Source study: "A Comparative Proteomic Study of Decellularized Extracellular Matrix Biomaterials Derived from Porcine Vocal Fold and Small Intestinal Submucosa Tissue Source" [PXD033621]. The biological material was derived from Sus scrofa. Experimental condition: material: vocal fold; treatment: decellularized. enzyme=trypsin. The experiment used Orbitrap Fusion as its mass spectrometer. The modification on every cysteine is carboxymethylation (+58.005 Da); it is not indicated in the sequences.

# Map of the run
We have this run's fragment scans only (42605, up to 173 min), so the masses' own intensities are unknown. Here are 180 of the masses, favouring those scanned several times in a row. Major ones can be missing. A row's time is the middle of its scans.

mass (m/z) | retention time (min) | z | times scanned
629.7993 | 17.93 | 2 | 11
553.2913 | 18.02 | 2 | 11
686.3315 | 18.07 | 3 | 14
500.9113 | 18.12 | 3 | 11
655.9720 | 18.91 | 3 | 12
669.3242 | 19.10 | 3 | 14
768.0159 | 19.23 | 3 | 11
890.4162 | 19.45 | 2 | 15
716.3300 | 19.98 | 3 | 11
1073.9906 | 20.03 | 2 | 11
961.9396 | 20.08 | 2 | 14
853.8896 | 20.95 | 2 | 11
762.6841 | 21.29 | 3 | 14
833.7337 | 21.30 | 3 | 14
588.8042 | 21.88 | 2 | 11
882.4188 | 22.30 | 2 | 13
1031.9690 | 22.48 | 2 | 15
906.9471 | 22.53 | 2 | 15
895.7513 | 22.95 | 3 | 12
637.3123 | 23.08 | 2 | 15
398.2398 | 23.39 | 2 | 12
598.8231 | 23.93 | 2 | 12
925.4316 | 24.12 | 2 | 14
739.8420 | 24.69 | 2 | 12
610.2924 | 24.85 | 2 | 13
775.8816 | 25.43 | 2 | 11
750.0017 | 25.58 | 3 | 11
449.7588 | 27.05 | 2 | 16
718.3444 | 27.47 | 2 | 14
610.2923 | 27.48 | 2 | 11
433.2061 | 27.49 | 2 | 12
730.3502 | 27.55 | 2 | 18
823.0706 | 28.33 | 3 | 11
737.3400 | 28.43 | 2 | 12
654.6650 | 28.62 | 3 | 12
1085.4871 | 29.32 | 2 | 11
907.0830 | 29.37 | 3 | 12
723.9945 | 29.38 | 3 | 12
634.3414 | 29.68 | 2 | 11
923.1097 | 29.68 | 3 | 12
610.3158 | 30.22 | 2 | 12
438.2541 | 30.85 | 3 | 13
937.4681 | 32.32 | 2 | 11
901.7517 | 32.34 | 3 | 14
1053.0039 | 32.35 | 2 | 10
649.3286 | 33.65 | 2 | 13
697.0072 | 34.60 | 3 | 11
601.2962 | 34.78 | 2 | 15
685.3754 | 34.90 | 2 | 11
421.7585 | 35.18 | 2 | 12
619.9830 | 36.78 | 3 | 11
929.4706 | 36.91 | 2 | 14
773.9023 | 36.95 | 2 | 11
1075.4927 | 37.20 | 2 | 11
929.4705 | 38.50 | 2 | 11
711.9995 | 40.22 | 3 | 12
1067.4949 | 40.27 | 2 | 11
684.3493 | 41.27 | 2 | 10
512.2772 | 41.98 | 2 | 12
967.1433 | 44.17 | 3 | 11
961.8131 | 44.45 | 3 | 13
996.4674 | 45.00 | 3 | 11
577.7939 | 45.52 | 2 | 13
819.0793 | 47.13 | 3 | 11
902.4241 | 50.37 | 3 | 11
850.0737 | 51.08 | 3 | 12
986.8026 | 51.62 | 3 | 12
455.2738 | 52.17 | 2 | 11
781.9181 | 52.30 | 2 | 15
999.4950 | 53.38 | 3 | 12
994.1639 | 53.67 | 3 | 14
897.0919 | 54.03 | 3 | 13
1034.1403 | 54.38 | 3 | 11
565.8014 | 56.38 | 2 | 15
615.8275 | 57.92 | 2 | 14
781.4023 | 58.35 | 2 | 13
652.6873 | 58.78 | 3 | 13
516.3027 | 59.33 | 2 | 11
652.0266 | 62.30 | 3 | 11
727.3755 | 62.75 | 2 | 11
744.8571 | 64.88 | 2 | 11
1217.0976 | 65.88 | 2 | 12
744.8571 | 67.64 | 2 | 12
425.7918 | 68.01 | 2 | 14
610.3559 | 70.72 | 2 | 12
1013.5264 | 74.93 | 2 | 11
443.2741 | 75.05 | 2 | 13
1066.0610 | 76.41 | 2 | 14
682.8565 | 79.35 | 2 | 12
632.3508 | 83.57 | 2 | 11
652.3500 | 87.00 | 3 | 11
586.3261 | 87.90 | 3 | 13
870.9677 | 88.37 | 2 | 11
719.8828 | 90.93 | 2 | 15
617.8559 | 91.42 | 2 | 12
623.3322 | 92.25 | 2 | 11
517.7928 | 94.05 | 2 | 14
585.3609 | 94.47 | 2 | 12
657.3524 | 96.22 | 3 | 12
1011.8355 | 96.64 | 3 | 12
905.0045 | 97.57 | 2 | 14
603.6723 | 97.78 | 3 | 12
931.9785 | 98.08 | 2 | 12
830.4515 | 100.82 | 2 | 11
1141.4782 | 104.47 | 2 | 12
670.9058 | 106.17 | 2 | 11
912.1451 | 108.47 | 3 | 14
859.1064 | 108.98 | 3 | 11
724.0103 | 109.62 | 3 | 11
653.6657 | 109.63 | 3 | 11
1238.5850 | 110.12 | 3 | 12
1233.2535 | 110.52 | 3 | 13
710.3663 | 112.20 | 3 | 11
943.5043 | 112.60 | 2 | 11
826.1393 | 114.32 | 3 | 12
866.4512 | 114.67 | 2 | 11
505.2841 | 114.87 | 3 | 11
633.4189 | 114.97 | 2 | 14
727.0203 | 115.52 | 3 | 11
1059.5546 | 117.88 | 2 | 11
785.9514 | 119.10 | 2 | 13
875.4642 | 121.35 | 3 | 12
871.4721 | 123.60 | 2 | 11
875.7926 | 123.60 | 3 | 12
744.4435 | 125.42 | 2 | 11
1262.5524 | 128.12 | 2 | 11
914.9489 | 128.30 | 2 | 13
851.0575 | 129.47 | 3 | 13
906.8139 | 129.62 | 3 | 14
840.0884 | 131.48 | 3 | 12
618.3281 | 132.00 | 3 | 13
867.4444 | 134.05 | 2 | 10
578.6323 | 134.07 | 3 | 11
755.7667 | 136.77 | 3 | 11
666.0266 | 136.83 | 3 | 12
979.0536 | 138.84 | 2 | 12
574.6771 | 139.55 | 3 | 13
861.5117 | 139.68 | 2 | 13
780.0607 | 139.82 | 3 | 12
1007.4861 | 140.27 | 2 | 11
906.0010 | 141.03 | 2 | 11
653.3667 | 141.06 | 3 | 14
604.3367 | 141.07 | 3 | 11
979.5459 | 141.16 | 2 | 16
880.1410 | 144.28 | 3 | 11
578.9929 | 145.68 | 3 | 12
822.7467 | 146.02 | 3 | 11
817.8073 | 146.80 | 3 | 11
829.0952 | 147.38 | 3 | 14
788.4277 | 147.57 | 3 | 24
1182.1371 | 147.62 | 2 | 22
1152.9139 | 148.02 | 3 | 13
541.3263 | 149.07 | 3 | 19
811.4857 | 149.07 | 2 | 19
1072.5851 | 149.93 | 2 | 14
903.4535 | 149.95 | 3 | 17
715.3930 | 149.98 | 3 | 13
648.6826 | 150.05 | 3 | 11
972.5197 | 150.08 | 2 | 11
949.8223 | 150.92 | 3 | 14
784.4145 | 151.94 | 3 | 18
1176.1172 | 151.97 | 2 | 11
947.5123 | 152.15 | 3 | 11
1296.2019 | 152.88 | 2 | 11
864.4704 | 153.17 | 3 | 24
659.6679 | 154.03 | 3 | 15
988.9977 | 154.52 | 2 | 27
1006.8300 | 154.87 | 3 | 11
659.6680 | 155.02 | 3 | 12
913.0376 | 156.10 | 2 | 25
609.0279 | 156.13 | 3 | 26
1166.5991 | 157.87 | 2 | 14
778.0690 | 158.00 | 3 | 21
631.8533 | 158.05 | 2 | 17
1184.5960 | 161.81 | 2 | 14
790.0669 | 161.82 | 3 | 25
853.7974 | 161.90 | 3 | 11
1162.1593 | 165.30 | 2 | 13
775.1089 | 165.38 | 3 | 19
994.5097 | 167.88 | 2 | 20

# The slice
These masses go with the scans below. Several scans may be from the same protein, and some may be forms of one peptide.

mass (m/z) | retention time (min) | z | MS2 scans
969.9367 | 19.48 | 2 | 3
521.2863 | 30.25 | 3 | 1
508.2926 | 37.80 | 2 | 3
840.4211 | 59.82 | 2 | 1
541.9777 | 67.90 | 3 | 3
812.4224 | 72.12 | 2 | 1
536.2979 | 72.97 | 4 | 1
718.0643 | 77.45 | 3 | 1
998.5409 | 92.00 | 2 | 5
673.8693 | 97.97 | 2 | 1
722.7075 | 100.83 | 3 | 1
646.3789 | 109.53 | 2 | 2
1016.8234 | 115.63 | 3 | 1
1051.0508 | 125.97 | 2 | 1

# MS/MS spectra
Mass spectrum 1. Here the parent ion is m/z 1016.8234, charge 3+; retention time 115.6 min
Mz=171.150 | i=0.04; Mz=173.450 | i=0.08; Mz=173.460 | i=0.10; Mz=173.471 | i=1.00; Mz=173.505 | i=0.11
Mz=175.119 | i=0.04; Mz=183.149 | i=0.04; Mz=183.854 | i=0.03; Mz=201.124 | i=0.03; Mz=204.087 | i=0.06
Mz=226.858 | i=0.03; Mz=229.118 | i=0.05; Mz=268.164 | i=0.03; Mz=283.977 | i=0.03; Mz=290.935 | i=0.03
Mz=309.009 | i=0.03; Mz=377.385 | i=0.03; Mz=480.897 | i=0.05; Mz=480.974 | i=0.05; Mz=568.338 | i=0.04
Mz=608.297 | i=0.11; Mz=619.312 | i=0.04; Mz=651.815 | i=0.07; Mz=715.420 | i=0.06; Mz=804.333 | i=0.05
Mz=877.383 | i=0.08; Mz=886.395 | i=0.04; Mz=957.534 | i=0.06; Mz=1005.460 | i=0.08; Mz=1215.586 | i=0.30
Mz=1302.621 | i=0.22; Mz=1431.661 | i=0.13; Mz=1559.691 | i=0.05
Suggested sequence: VVAGQLFLESEESEVESPIQEEEDSLR 0.90
Protein: Protein sel-1 homolog 1 (A0A480YLP9)
Peaks accounted for: 175.119: y1; 619.312: y5; 877.383: y7; 1005.460: y8; 1215.586: y10; 608.297: y10^2; 1302.621: y11; 651.815: y11^2; 1431.661: y12; 568.338: b6; 715.420: b7; 957.534: b9; 171.150: a2

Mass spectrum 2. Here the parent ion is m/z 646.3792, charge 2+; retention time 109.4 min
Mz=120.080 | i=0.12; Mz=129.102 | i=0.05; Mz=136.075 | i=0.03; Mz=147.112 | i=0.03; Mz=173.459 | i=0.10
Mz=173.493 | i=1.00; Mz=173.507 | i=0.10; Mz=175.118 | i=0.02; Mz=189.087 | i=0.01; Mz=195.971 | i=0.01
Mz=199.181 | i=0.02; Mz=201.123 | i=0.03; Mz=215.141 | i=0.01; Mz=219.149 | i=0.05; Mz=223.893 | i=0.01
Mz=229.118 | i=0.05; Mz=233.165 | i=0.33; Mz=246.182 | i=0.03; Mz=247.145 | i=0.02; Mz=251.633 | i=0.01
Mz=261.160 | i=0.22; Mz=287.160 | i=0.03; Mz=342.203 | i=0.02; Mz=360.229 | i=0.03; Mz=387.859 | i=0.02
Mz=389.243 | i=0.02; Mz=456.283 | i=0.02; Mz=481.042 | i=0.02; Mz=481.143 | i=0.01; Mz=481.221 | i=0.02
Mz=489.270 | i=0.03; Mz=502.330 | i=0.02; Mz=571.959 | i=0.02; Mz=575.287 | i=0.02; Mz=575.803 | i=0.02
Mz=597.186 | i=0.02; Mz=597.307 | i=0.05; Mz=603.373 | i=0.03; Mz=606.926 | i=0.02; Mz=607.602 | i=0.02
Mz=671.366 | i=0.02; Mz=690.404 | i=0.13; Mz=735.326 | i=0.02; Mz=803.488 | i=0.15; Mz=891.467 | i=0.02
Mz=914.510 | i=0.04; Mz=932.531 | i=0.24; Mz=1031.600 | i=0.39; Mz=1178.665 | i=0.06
Suggested sequence: IFVELSTLLEK 0.99
Protein: Myoferlin (MYOF, A0A8D1DCJ4)
Peaks accounted for: 147.112: y1; 389.243: y3; 603.373: y5; 690.404: y6; 803.488: y7; 932.531: y8; 1031.600: y9; 1178.665: y10; 261.160: b2; 360.229: b3; 489.270: b4; 129.102: y1-H2O; 233.165: a2; 189.087: int ST; 201.123: int LS; 215.141: int TL; 219.149: int FV-CO; 229.118: int VE; 247.145: int FV; 342.203: int VEL; 120.080: immonium F

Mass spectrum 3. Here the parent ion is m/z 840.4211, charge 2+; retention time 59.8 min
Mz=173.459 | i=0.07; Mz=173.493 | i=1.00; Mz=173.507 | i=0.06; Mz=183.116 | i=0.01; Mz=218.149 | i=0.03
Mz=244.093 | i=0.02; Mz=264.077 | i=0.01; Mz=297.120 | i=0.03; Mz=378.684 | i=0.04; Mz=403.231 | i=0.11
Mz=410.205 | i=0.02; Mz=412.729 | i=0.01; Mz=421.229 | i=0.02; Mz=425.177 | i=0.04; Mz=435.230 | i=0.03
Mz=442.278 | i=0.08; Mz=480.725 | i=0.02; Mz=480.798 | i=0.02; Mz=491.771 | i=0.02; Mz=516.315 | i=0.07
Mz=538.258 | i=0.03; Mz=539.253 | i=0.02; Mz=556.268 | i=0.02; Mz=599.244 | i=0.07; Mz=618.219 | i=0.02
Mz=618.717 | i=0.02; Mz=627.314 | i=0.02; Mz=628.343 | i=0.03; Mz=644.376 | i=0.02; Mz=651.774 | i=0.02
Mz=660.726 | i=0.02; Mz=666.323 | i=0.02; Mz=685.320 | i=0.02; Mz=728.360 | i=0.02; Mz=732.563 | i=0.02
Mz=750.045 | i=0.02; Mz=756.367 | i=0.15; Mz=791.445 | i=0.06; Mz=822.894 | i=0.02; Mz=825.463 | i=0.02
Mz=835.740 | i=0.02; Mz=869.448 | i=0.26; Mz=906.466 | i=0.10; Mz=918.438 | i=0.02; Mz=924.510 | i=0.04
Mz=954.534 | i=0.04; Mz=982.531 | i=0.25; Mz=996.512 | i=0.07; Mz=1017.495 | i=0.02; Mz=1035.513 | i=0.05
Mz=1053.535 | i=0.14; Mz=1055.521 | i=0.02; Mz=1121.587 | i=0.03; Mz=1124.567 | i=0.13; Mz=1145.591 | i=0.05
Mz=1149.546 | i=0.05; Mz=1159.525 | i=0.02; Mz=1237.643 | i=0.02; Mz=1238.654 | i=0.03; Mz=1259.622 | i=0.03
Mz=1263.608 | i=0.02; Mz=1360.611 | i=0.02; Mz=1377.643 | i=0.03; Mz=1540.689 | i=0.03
Suggested sequence: EGGAQLAGPAAEADPLGR 0.90
Protein: E3 ubiquitin-protein ligase RNF114 (RNF114, Q6J1I8)
Peaks accounted for: 442.278: y4; 628.343: y6; 996.512: y10; 1053.535: y11; 1124.567: y12; 244.093: b3; 556.268: b6; 627.314: b7; 297.120: b4-H2O; 425.177: b5-H2O; 538.258: b6-H2O; 539.253: b6-NH3; 666.323: b8-H2O
Probable second peptide in the scan: TSRPENAIIYNNNEDFQIGQAK (3+), giving 218.149: y2; 403.231: y4; 516.315: y5; 644.376: y6; 756.367: b7; 791.445: y7; 869.448: b8; 906.466: y8; 982.531: b9; 1035.513: y9; 1145.591: b10; 1377.643: y12

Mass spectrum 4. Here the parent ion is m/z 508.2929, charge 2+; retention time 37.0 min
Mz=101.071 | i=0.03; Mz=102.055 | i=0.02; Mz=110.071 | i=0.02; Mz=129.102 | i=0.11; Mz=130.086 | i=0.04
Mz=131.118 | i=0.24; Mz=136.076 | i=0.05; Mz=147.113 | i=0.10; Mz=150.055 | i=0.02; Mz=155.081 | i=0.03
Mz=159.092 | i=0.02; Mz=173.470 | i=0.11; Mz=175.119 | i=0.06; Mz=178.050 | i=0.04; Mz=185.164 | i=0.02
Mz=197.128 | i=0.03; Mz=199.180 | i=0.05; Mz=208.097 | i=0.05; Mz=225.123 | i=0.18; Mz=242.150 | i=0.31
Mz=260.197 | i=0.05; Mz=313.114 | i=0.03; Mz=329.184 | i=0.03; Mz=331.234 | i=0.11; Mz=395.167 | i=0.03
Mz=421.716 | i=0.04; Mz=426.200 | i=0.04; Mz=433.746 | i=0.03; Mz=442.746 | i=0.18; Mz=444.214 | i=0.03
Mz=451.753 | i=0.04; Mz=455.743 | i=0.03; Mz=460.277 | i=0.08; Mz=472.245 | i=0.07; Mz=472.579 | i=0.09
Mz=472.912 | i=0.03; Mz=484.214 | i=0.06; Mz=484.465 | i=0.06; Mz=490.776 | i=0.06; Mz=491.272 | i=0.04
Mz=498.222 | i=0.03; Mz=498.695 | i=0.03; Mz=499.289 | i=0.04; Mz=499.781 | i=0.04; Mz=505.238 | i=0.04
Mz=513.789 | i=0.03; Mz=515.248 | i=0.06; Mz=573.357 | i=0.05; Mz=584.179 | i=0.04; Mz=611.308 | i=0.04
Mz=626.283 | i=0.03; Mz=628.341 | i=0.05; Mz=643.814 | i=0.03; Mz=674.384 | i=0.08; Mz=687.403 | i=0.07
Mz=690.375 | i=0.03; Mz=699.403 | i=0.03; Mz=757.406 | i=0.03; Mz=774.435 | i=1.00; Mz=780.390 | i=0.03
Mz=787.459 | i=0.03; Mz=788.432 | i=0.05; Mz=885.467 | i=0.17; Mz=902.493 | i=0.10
Suggested sequence: LQSNLEALK 0.99
Protein: Myoferlin (MYOF, A0A8D1DCJ4)
Peaks accounted for: 147.113: y1; 260.197: y2; 331.234: y3; 460.277: y4; 573.357: y5; 687.403: y6; 774.435: y7; 902.493: y8; 451.753: y8^2; 242.150: b2; 329.184: b3; 129.102: y1-H2O; 130.086: y1-NH3; 757.406: y7-NH3; 885.467: y8-NH3; 442.746: y8-H2O^2; 225.123: b2-NH3; 426.200: b4-NH3; 499.289: precursor-H2O^2; 499.781: precursor-NH3^2; 101.071: immonium Q; 102.055: immonium E

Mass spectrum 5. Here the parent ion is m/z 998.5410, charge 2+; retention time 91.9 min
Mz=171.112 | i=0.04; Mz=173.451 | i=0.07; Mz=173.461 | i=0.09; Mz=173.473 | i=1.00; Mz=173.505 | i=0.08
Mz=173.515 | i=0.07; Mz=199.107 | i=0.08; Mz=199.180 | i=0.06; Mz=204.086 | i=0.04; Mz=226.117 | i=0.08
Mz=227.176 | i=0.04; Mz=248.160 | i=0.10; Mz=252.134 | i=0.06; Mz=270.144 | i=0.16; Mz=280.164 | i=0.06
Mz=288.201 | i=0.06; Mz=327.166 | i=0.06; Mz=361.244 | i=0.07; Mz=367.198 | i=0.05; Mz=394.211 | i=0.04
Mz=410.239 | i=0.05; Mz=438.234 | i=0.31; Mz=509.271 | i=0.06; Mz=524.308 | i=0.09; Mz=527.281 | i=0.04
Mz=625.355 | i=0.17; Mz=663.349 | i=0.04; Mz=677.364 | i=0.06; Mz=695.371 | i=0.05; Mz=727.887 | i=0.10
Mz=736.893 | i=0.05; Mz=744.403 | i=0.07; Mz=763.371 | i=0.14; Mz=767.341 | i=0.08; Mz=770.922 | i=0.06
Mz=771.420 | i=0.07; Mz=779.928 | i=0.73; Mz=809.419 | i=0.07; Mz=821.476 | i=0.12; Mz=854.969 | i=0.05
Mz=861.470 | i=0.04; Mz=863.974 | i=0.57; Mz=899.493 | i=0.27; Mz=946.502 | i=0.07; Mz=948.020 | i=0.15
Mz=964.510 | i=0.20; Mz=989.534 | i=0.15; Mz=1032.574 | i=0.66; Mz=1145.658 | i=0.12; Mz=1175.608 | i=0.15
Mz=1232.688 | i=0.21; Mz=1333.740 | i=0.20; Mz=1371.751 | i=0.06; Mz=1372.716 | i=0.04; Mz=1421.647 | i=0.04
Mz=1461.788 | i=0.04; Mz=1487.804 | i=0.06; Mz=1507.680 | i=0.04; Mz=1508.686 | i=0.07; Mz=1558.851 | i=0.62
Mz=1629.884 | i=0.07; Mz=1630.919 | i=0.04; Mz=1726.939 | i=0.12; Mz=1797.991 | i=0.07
Suggested sequence: TPAPAPQTSLPNPVTYLTK 0.99
Protein: NADH dehydrogenase [ubiquinone] 1 beta subcomplex subunit 10 (A0A8D0R7A9)
Peaks accounted for: 248.160: y2; 361.244: y3; 524.308: y4; 625.355: y5; 821.476: y7; 1032.574: y9; 1145.658: y10; 1232.688: y11; 1333.740: y12; 1461.788: y13; 1558.851: y14; 779.928: y14^2; 1629.884: y15; 1726.939: y16; 863.974: y16^2; 1797.991: y17; 899.493: y17^2; 948.020: y18^2; 199.107: b2; 270.144: b3; 367.198: b4; 438.234: b5; 663.349: b7; 964.510: b10; 1175.608: b12; 770.922: y14-H2O^2; 771.420: y14-NH3^2; 854.969: y16-H2O^2; 252.134: b3-H2O; 946.502: b10-H2O; 171.112: a2; 410.239: a5; 989.534: precursor-H2O^2; 226.117: int PQ; 327.166: int PQT; 394.211: int PAPQ; 509.271: int PNPVT; 527.281: int PQTSL

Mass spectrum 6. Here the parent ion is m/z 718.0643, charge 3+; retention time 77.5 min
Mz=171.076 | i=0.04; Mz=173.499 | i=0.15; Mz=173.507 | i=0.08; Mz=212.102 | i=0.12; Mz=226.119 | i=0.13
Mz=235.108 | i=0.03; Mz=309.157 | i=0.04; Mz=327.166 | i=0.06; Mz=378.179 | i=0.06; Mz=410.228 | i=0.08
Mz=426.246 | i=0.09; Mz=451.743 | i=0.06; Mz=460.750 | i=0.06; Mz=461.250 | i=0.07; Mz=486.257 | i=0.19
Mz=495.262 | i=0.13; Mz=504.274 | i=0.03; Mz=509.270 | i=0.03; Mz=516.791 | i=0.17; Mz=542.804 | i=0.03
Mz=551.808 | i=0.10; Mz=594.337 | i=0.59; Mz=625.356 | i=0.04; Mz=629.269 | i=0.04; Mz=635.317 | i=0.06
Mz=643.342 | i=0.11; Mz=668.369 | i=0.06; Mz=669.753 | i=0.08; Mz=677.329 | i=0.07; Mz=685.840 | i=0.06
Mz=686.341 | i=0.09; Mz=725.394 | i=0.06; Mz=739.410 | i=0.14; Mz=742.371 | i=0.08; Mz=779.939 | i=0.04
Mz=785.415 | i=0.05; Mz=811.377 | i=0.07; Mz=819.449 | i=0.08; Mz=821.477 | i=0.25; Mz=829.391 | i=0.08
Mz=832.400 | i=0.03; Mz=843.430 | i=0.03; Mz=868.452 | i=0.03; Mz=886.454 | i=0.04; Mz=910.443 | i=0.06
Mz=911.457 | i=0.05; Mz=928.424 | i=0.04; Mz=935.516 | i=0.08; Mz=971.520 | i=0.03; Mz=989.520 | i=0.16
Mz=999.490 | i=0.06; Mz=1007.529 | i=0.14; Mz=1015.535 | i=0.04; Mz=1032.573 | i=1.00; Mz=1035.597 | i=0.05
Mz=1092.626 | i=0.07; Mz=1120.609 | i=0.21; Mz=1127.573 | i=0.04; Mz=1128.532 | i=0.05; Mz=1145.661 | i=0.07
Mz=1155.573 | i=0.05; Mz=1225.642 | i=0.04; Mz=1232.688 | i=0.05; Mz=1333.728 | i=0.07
Relative to scan 5, the neutral mass is about 156.10 Da heavier. Recurring here: that scan's y5, y7, y9, y10, y11 and y12. Shifted by that mass: scan 5's b3 to 426.246 (b4 here), b5 to 594.337 (b6 here), b7 to 819.449 (b8 here), b10 to 1120.609 (b11 here).
Suggested sequence: RTPAPAPQTSLPNPVTYLTK 0.90
Protein: NADH dehydrogenase [ubiquinone] 1 beta subcomplex subunit 10 (A0A8D0R7A9)
Peaks accounted for: 625.356: y5; 821.477: y7; 935.516: y8; 1032.573: y9; 516.791: y9^2; 1145.661: y10; 1232.688: y11; 1333.728: y12; 426.246: b4; 594.337: b6; 819.449: b8; 410.228: b8^2; 460.750: b9^2; 1007.529: b10; 1120.609: b11; 1015.535: y9-NH3; 451.743: b9-H2O^2; 989.520: b10-H2O; 495.262: b10-H2O^2; 551.808: b11-H2O^2; 212.102: int PN; 226.119: int PQ; 309.157: int PNP; 327.166: int PQT; 509.270: int PNPVT; 461.250: b9^2 M+1

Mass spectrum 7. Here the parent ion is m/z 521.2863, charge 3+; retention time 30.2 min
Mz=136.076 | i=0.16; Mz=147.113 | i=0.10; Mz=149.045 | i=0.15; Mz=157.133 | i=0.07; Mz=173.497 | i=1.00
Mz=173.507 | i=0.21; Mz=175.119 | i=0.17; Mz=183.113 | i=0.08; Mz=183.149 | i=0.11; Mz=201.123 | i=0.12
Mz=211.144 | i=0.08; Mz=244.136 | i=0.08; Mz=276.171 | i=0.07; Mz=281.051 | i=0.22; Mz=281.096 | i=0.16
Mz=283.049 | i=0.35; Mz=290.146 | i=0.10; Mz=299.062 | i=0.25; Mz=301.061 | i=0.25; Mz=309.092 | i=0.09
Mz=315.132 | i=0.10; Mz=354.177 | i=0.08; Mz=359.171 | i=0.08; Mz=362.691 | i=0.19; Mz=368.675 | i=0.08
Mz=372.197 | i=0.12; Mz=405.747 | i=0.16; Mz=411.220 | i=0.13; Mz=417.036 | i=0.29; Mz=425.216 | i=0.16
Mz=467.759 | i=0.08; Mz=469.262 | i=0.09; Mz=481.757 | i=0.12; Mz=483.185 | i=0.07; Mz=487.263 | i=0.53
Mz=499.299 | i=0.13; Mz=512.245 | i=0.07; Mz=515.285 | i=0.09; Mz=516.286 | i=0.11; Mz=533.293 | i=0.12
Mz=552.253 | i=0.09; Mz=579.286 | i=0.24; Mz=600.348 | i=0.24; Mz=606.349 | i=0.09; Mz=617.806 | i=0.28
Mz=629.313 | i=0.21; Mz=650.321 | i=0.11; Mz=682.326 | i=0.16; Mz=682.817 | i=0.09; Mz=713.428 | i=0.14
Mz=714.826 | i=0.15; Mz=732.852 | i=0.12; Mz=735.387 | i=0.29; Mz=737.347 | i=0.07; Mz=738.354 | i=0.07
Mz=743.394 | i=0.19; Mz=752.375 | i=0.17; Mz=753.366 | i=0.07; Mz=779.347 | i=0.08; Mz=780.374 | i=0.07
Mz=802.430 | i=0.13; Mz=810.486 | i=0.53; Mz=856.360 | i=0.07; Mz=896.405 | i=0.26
Suggested sequence: HKDGSNLPILPSQR 0.90
Protein: Myoferlin (MYOF, A0A8D1DCJ4)
Peaks accounted for: 175.119: y1; 487.263: y4; 244.136: y4^2; 600.348: y5; 713.428: y6; 810.486: y7; 405.747: y7^2; 752.375: b7; 425.216: b8^2; 481.757: b9^2; 372.197: y3-H2O; 515.285: precursor-H2O^3

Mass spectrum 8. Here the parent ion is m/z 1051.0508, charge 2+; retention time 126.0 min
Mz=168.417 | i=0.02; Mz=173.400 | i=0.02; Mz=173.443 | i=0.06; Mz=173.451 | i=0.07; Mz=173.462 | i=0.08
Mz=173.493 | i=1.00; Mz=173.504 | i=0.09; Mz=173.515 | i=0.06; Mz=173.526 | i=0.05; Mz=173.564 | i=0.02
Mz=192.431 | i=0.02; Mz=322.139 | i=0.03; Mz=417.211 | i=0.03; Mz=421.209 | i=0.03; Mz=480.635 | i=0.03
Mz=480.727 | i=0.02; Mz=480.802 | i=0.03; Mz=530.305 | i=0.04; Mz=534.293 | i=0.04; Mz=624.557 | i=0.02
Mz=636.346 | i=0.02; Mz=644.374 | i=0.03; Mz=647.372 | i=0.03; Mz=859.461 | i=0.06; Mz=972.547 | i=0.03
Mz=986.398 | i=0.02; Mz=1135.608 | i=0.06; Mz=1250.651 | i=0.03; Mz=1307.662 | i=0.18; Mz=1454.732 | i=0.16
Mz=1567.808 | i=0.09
Suggested sequence: VSYALLFGDYLSQNIQAAK 0.99
Protein: Protein sel-1 homolog 1 (A0A480YLP9)
Peaks accounted for: 644.374: y6; 859.461: y8; 972.547: y9; 1135.608: y10; 1250.651: y11; 1307.662: y12; 1454.732: y13; 1567.808: y14; 421.209: b4; 534.293: b5; 647.372: b6; 322.139: int SYA

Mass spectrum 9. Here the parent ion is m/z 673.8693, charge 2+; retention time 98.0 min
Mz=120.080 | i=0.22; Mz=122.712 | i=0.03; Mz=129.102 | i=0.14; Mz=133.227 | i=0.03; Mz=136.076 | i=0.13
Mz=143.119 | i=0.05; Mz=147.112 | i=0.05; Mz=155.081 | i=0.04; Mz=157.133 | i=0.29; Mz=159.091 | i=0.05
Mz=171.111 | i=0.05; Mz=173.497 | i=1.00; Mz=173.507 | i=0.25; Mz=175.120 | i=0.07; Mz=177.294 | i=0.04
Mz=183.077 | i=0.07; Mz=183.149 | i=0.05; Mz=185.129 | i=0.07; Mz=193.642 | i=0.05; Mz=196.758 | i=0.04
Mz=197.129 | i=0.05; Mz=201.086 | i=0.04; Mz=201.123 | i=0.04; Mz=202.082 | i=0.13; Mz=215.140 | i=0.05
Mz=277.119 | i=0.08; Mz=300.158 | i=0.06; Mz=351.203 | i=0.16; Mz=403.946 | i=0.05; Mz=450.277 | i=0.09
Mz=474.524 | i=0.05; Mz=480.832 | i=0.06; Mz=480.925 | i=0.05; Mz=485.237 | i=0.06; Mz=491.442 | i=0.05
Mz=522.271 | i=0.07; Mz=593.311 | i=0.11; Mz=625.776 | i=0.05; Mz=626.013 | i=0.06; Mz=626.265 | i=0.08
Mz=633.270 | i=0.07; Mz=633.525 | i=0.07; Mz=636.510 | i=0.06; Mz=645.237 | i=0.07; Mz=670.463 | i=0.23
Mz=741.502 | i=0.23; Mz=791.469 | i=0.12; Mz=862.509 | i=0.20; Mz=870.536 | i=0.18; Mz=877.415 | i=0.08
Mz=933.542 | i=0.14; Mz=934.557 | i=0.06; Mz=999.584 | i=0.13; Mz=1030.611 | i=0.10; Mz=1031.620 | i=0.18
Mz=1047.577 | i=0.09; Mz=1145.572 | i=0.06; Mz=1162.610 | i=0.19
Suggested sequence: AIDNAADLLVFGK 0.99
Protein: Sorting nexin-8 (SNX8, A0A4X1TIY8)
Peaks accounted for: 147.112: y1; 351.203: y3; 450.277: y4; 791.469: y7; 862.509: y8; 933.542: y9; 1047.577: y10; 1162.610: y11; 185.129: b2; 300.158: b3; 485.237: b5; 129.102: y1-H2O; 1145.572: y11-NH3; 157.133: a2; 120.080: immonium F

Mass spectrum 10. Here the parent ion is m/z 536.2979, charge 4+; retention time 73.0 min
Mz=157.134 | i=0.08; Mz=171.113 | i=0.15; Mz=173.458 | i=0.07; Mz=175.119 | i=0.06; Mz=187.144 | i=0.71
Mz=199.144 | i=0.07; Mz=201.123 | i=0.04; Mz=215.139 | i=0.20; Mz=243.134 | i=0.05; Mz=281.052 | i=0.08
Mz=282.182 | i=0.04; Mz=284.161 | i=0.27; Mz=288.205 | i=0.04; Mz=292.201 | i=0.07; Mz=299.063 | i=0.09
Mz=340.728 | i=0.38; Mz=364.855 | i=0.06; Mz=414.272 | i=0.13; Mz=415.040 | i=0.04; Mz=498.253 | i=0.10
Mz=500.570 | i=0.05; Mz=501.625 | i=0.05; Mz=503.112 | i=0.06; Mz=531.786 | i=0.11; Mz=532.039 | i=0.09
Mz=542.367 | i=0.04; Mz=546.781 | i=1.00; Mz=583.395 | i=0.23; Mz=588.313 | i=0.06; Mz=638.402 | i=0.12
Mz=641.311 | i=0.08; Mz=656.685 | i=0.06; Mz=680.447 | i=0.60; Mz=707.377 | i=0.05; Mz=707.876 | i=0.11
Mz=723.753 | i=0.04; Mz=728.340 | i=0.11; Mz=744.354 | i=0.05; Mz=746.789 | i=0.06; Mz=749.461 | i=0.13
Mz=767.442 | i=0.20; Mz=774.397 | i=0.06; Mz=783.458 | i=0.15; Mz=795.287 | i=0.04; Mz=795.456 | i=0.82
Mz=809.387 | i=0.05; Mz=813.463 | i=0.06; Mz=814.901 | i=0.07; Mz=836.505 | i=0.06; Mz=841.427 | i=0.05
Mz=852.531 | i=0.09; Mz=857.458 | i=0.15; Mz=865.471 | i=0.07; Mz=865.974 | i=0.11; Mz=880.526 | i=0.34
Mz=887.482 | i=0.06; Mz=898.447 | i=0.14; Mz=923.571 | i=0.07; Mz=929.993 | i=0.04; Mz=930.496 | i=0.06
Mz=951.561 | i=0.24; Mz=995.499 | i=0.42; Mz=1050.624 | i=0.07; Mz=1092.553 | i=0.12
Suggested sequence: VALEGLRPTIPPGISPHVCK 0.99
Protein: Scaffold protein ILK (ILK, A0A4X1SGZ5)
Peaks accounted for: 641.311: y5; 728.340: y6; 841.427: y7; 898.447: y8; 995.499: y9; 498.253: y9^2; 1092.553: y10; 546.781: y10^2; 364.855: y10^3; 865.471: y16^2; 929.993: y17^2; 171.113: b2; 836.505: b8; 1050.624: b10; 532.039: precursor-NH3^4; 865.974: y16^2 M+1; 930.496: y17^2 M+1

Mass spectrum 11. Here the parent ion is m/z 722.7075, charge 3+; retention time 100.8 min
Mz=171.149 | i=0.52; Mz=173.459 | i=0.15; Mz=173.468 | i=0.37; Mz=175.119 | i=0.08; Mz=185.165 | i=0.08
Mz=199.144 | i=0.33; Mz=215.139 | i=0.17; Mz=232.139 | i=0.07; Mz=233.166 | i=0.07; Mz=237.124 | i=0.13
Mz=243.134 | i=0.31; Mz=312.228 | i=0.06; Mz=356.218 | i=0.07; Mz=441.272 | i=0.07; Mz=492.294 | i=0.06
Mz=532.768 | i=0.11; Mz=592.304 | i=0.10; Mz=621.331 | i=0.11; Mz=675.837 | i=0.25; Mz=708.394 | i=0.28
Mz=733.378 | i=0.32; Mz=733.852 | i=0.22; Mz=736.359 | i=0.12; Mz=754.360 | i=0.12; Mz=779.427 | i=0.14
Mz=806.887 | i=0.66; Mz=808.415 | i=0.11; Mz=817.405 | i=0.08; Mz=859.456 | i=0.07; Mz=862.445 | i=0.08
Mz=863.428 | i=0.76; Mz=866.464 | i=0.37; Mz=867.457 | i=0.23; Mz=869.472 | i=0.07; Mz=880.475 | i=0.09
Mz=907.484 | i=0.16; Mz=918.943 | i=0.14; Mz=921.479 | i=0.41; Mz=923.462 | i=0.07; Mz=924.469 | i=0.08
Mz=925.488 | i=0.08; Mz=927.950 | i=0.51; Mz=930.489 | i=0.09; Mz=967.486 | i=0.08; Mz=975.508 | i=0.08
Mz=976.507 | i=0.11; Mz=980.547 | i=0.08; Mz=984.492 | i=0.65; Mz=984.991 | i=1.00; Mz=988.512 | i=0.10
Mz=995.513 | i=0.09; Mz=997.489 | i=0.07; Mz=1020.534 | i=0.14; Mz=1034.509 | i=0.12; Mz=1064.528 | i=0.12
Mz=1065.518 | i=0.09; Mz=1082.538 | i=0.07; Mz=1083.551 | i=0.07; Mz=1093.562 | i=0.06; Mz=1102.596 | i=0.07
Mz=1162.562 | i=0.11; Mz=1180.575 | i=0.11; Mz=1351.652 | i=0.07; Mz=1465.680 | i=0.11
Suggested sequence: VVIELFDSDQVGKDEFLGR 0.99
Protein: Myoferlin (MYOF, A0A8D1DCJ4)
Peaks accounted for: 175.119: y1; 232.139: y2; 492.294: y4; 621.331: y5; 736.359: y6; 921.479: y8; 1020.534: y9; 675.837: y12^2; 1465.680: y13; 806.887: y14^2; 863.428: y15^2; 927.950: y16^2; 984.492: y17^2; 199.144: b2; 312.228: b3; 441.272: b4; 918.943: y16-H2O^2; 171.149: a2; 1083.551: precursor^2; 215.139: int IE-CO; 243.134: int IE; 356.218: int IEL; 984.991: y17^2 M+1

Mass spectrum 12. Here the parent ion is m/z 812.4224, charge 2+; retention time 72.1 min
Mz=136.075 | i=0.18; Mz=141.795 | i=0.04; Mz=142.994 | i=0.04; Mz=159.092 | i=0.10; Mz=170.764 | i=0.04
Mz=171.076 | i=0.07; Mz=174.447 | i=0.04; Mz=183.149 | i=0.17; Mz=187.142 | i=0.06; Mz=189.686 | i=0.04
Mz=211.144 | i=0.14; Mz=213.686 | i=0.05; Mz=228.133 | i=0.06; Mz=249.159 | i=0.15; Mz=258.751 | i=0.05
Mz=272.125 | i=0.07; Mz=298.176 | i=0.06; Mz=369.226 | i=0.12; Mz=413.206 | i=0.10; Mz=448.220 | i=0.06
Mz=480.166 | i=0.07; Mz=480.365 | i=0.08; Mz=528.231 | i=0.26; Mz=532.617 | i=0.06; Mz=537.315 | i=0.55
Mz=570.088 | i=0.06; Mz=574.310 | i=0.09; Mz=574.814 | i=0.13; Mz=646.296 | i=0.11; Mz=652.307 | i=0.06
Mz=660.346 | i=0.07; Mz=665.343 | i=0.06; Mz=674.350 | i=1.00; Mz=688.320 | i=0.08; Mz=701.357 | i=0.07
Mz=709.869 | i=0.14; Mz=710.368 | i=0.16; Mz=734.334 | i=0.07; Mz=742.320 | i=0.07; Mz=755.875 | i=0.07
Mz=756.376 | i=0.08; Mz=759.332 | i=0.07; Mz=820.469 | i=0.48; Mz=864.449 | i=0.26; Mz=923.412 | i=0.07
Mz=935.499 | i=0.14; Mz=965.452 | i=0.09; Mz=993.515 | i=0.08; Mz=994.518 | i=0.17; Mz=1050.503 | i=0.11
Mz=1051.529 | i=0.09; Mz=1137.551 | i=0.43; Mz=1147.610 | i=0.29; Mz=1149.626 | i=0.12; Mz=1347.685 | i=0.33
Suggested sequence: IYPLSDDPSVPAPPR 0.99
Protein: Myoferlin (MYOF, A0A8D1DCJ4)
Peaks accounted for: 369.226: y3; 537.315: y5; 820.469: y8; 935.499: y9; 1050.503: y10; 1137.551: y11; 1347.685: y13; 674.350: y13^2; 755.875: y14^2; 665.343: y13-H2O^2; 249.159: a2; 183.149: int PL-CO; 211.144: int PL; 298.176: int PLS; 413.206: int PLSD; 528.231: int PLSDD; 136.075: immonium Y; 756.376: y14^2 M+1

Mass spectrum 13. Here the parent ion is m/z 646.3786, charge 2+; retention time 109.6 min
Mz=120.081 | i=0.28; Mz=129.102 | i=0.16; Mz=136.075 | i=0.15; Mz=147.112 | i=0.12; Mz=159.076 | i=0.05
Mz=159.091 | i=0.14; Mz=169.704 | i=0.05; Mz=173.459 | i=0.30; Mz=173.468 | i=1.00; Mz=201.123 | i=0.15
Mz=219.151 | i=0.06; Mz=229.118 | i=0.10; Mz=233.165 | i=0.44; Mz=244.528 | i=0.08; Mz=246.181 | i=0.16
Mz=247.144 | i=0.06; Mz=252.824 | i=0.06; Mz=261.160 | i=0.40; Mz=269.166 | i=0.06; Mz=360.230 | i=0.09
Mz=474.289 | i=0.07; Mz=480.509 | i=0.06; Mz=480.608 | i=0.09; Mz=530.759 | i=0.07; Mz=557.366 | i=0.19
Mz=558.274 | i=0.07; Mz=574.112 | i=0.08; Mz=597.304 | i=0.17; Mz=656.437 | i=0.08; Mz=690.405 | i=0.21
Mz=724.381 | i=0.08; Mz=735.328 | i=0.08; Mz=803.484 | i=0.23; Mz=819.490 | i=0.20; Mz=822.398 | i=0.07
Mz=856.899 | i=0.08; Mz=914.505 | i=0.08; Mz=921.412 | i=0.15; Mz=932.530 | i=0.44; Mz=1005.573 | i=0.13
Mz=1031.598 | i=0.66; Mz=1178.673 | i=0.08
Same precursor as scan 2 and at about the same time. The peaks in common include that scan's b2, b3, y1, y6, y7, y8, y9 and y10.
Suggested sequence: IFVELSTLLEK 0.99
Protein: Myoferlin (MYOF, A0A8D1DCJ4)
Peaks accounted for: 147.112: y1; 690.405: y6; 803.484: y7; 932.530: y8; 1031.598: y9; 1178.673: y10; 261.160: b2; 360.230: b3; 129.102: y1-H2O; 233.165: a2; 201.123: int LS; 219.151: int FV-CO; 229.118: int VE; 247.144: int FV; 120.081: immonium F

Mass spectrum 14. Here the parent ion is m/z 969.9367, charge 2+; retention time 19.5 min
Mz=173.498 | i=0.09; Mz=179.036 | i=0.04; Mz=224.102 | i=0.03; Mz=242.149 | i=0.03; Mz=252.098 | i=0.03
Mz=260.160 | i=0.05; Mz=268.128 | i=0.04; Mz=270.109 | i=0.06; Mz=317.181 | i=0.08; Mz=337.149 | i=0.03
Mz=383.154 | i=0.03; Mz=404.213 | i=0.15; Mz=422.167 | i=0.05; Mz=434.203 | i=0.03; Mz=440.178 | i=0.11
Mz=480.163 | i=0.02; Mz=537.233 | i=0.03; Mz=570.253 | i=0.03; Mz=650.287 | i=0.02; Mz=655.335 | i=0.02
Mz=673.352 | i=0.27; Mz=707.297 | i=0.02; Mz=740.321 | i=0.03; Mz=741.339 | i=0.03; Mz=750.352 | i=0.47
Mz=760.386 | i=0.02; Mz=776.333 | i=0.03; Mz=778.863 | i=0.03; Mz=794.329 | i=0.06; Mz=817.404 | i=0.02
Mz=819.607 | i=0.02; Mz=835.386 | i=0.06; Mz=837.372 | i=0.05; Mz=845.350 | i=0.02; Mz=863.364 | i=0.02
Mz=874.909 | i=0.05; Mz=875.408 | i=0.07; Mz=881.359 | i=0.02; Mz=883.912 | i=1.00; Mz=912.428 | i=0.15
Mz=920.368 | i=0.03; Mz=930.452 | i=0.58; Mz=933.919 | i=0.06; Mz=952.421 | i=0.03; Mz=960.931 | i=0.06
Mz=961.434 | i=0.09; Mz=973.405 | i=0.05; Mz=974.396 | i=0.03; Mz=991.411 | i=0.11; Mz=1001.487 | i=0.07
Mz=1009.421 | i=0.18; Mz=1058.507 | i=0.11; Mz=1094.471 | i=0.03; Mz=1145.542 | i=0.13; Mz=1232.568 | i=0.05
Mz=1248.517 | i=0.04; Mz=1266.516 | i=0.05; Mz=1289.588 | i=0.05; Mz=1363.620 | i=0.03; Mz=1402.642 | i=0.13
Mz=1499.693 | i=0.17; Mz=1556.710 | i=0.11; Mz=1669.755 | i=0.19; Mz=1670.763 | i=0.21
Suggested sequence: no reliable match

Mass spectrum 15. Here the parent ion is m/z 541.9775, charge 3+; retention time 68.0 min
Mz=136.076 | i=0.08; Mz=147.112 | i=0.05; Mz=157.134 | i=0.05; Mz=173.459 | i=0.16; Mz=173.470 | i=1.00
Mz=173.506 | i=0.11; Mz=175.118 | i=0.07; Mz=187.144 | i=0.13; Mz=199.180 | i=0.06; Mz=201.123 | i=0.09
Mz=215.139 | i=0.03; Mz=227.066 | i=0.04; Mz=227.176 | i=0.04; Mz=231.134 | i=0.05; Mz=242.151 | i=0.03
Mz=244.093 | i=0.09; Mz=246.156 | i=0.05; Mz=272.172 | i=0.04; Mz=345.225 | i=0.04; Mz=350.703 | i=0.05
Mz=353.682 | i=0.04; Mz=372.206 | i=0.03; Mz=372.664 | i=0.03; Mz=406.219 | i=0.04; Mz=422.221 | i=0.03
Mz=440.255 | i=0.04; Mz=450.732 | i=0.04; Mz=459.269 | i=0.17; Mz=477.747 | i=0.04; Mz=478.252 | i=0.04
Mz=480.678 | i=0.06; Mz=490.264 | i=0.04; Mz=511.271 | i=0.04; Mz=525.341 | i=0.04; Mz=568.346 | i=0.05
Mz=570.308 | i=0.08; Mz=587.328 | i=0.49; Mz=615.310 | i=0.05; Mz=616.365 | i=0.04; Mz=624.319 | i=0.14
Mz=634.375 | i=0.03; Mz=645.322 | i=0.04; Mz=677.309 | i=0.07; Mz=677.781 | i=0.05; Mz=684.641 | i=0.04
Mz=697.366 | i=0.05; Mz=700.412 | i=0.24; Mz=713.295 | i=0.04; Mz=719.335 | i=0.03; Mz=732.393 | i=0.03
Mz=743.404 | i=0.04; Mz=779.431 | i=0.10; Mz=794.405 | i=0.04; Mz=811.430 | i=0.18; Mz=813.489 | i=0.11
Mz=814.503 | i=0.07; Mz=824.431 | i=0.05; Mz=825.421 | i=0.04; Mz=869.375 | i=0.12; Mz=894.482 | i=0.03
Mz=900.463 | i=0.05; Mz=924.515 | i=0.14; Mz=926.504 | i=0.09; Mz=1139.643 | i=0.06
Suggested sequence: DQLKPTQLLQNVAR 0.99
Protein: Myoferlin (MYOF, A0A8D1DCJ4)
Peaks accounted for: 175.118: y1; 246.156: y2; 345.225: y3; 459.269: y4; 587.328: y5; 700.412: y6; 350.703: y6^2; 813.489: y7; 1139.643: y10; 634.375: y11^2; 244.093: b2; 811.430: b7; 406.219: b7^2; 924.515: b8; 570.308: y5-NH3; 227.066: b2-NH3; 794.405: b7-NH3

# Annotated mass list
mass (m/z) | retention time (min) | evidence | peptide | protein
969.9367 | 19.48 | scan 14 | unassigned | -
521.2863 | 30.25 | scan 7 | HKDGSNLPILPSQR | MYOF
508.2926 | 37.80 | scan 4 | LQSNLEALK | MYOF
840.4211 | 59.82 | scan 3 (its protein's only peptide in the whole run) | EGGAQLAGPAAEADPLGR | RNF114 (rests on one peptide)
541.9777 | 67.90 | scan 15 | DQLKPTQLLQNVAR | MYOF
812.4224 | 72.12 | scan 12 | IYPLSDDPSVPAPPR | MYOF
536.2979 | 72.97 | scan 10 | VALEGLRPTIPPGISPHVCK | ILK
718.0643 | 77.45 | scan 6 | RTPAPAPQTSLPNPVTYLTK | NADH dehydrogenase [ubiquinone] 1 beta subcomplex subunit 10 (A0A8D0R7A9)
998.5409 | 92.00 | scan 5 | TPAPAPQTSLPNPVTYLTK | NADH dehydrogenase [ubiquinone] 1 beta subcomplex subunit 10 (A0A8D0R7A9)
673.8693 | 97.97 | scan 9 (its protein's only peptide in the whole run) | AIDNAADLLVFGK | SNX8 (rests on one peptide)
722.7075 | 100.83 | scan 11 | VVIELFDSDQVGKDEFLGR | MYOF
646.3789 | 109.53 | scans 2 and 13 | IFVELSTLLEK | MYOF
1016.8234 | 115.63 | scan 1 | VVAGQLFLESEESEVESPIQEEEDSLR | Protein sel-1 homolog 1 (A0A480YLP9)
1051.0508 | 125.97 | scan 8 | VSYALLFGDYLSQNIQAAK | Protein sel-1 homolog 1 (A0A480YLP9)

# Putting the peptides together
- Scans 1 and 8: 2 peptides of Protein sel-1 homolog 1 (A0A480YLP9). These scans cover residues 64-90 and 235-253 of its 804 residues.
- Scans 2, 4, 7, 11, 12, 13 and 15: 6 peptides of Myoferlin (MYOF, A0A8D1DCJ4). These scans cover residues 537-547, 667-675, 1211-1229, 1273-1286, 1526-1540 and 1669-1682 of its 2182 residues.
- Scans 5 and 6: 2 peptides of NADH dehydrogenase [ubiquinone] 1 beta subcomplex subunit 10 (A0A8D0R7A9). These scans cover residues 139-158 of its 299 residues.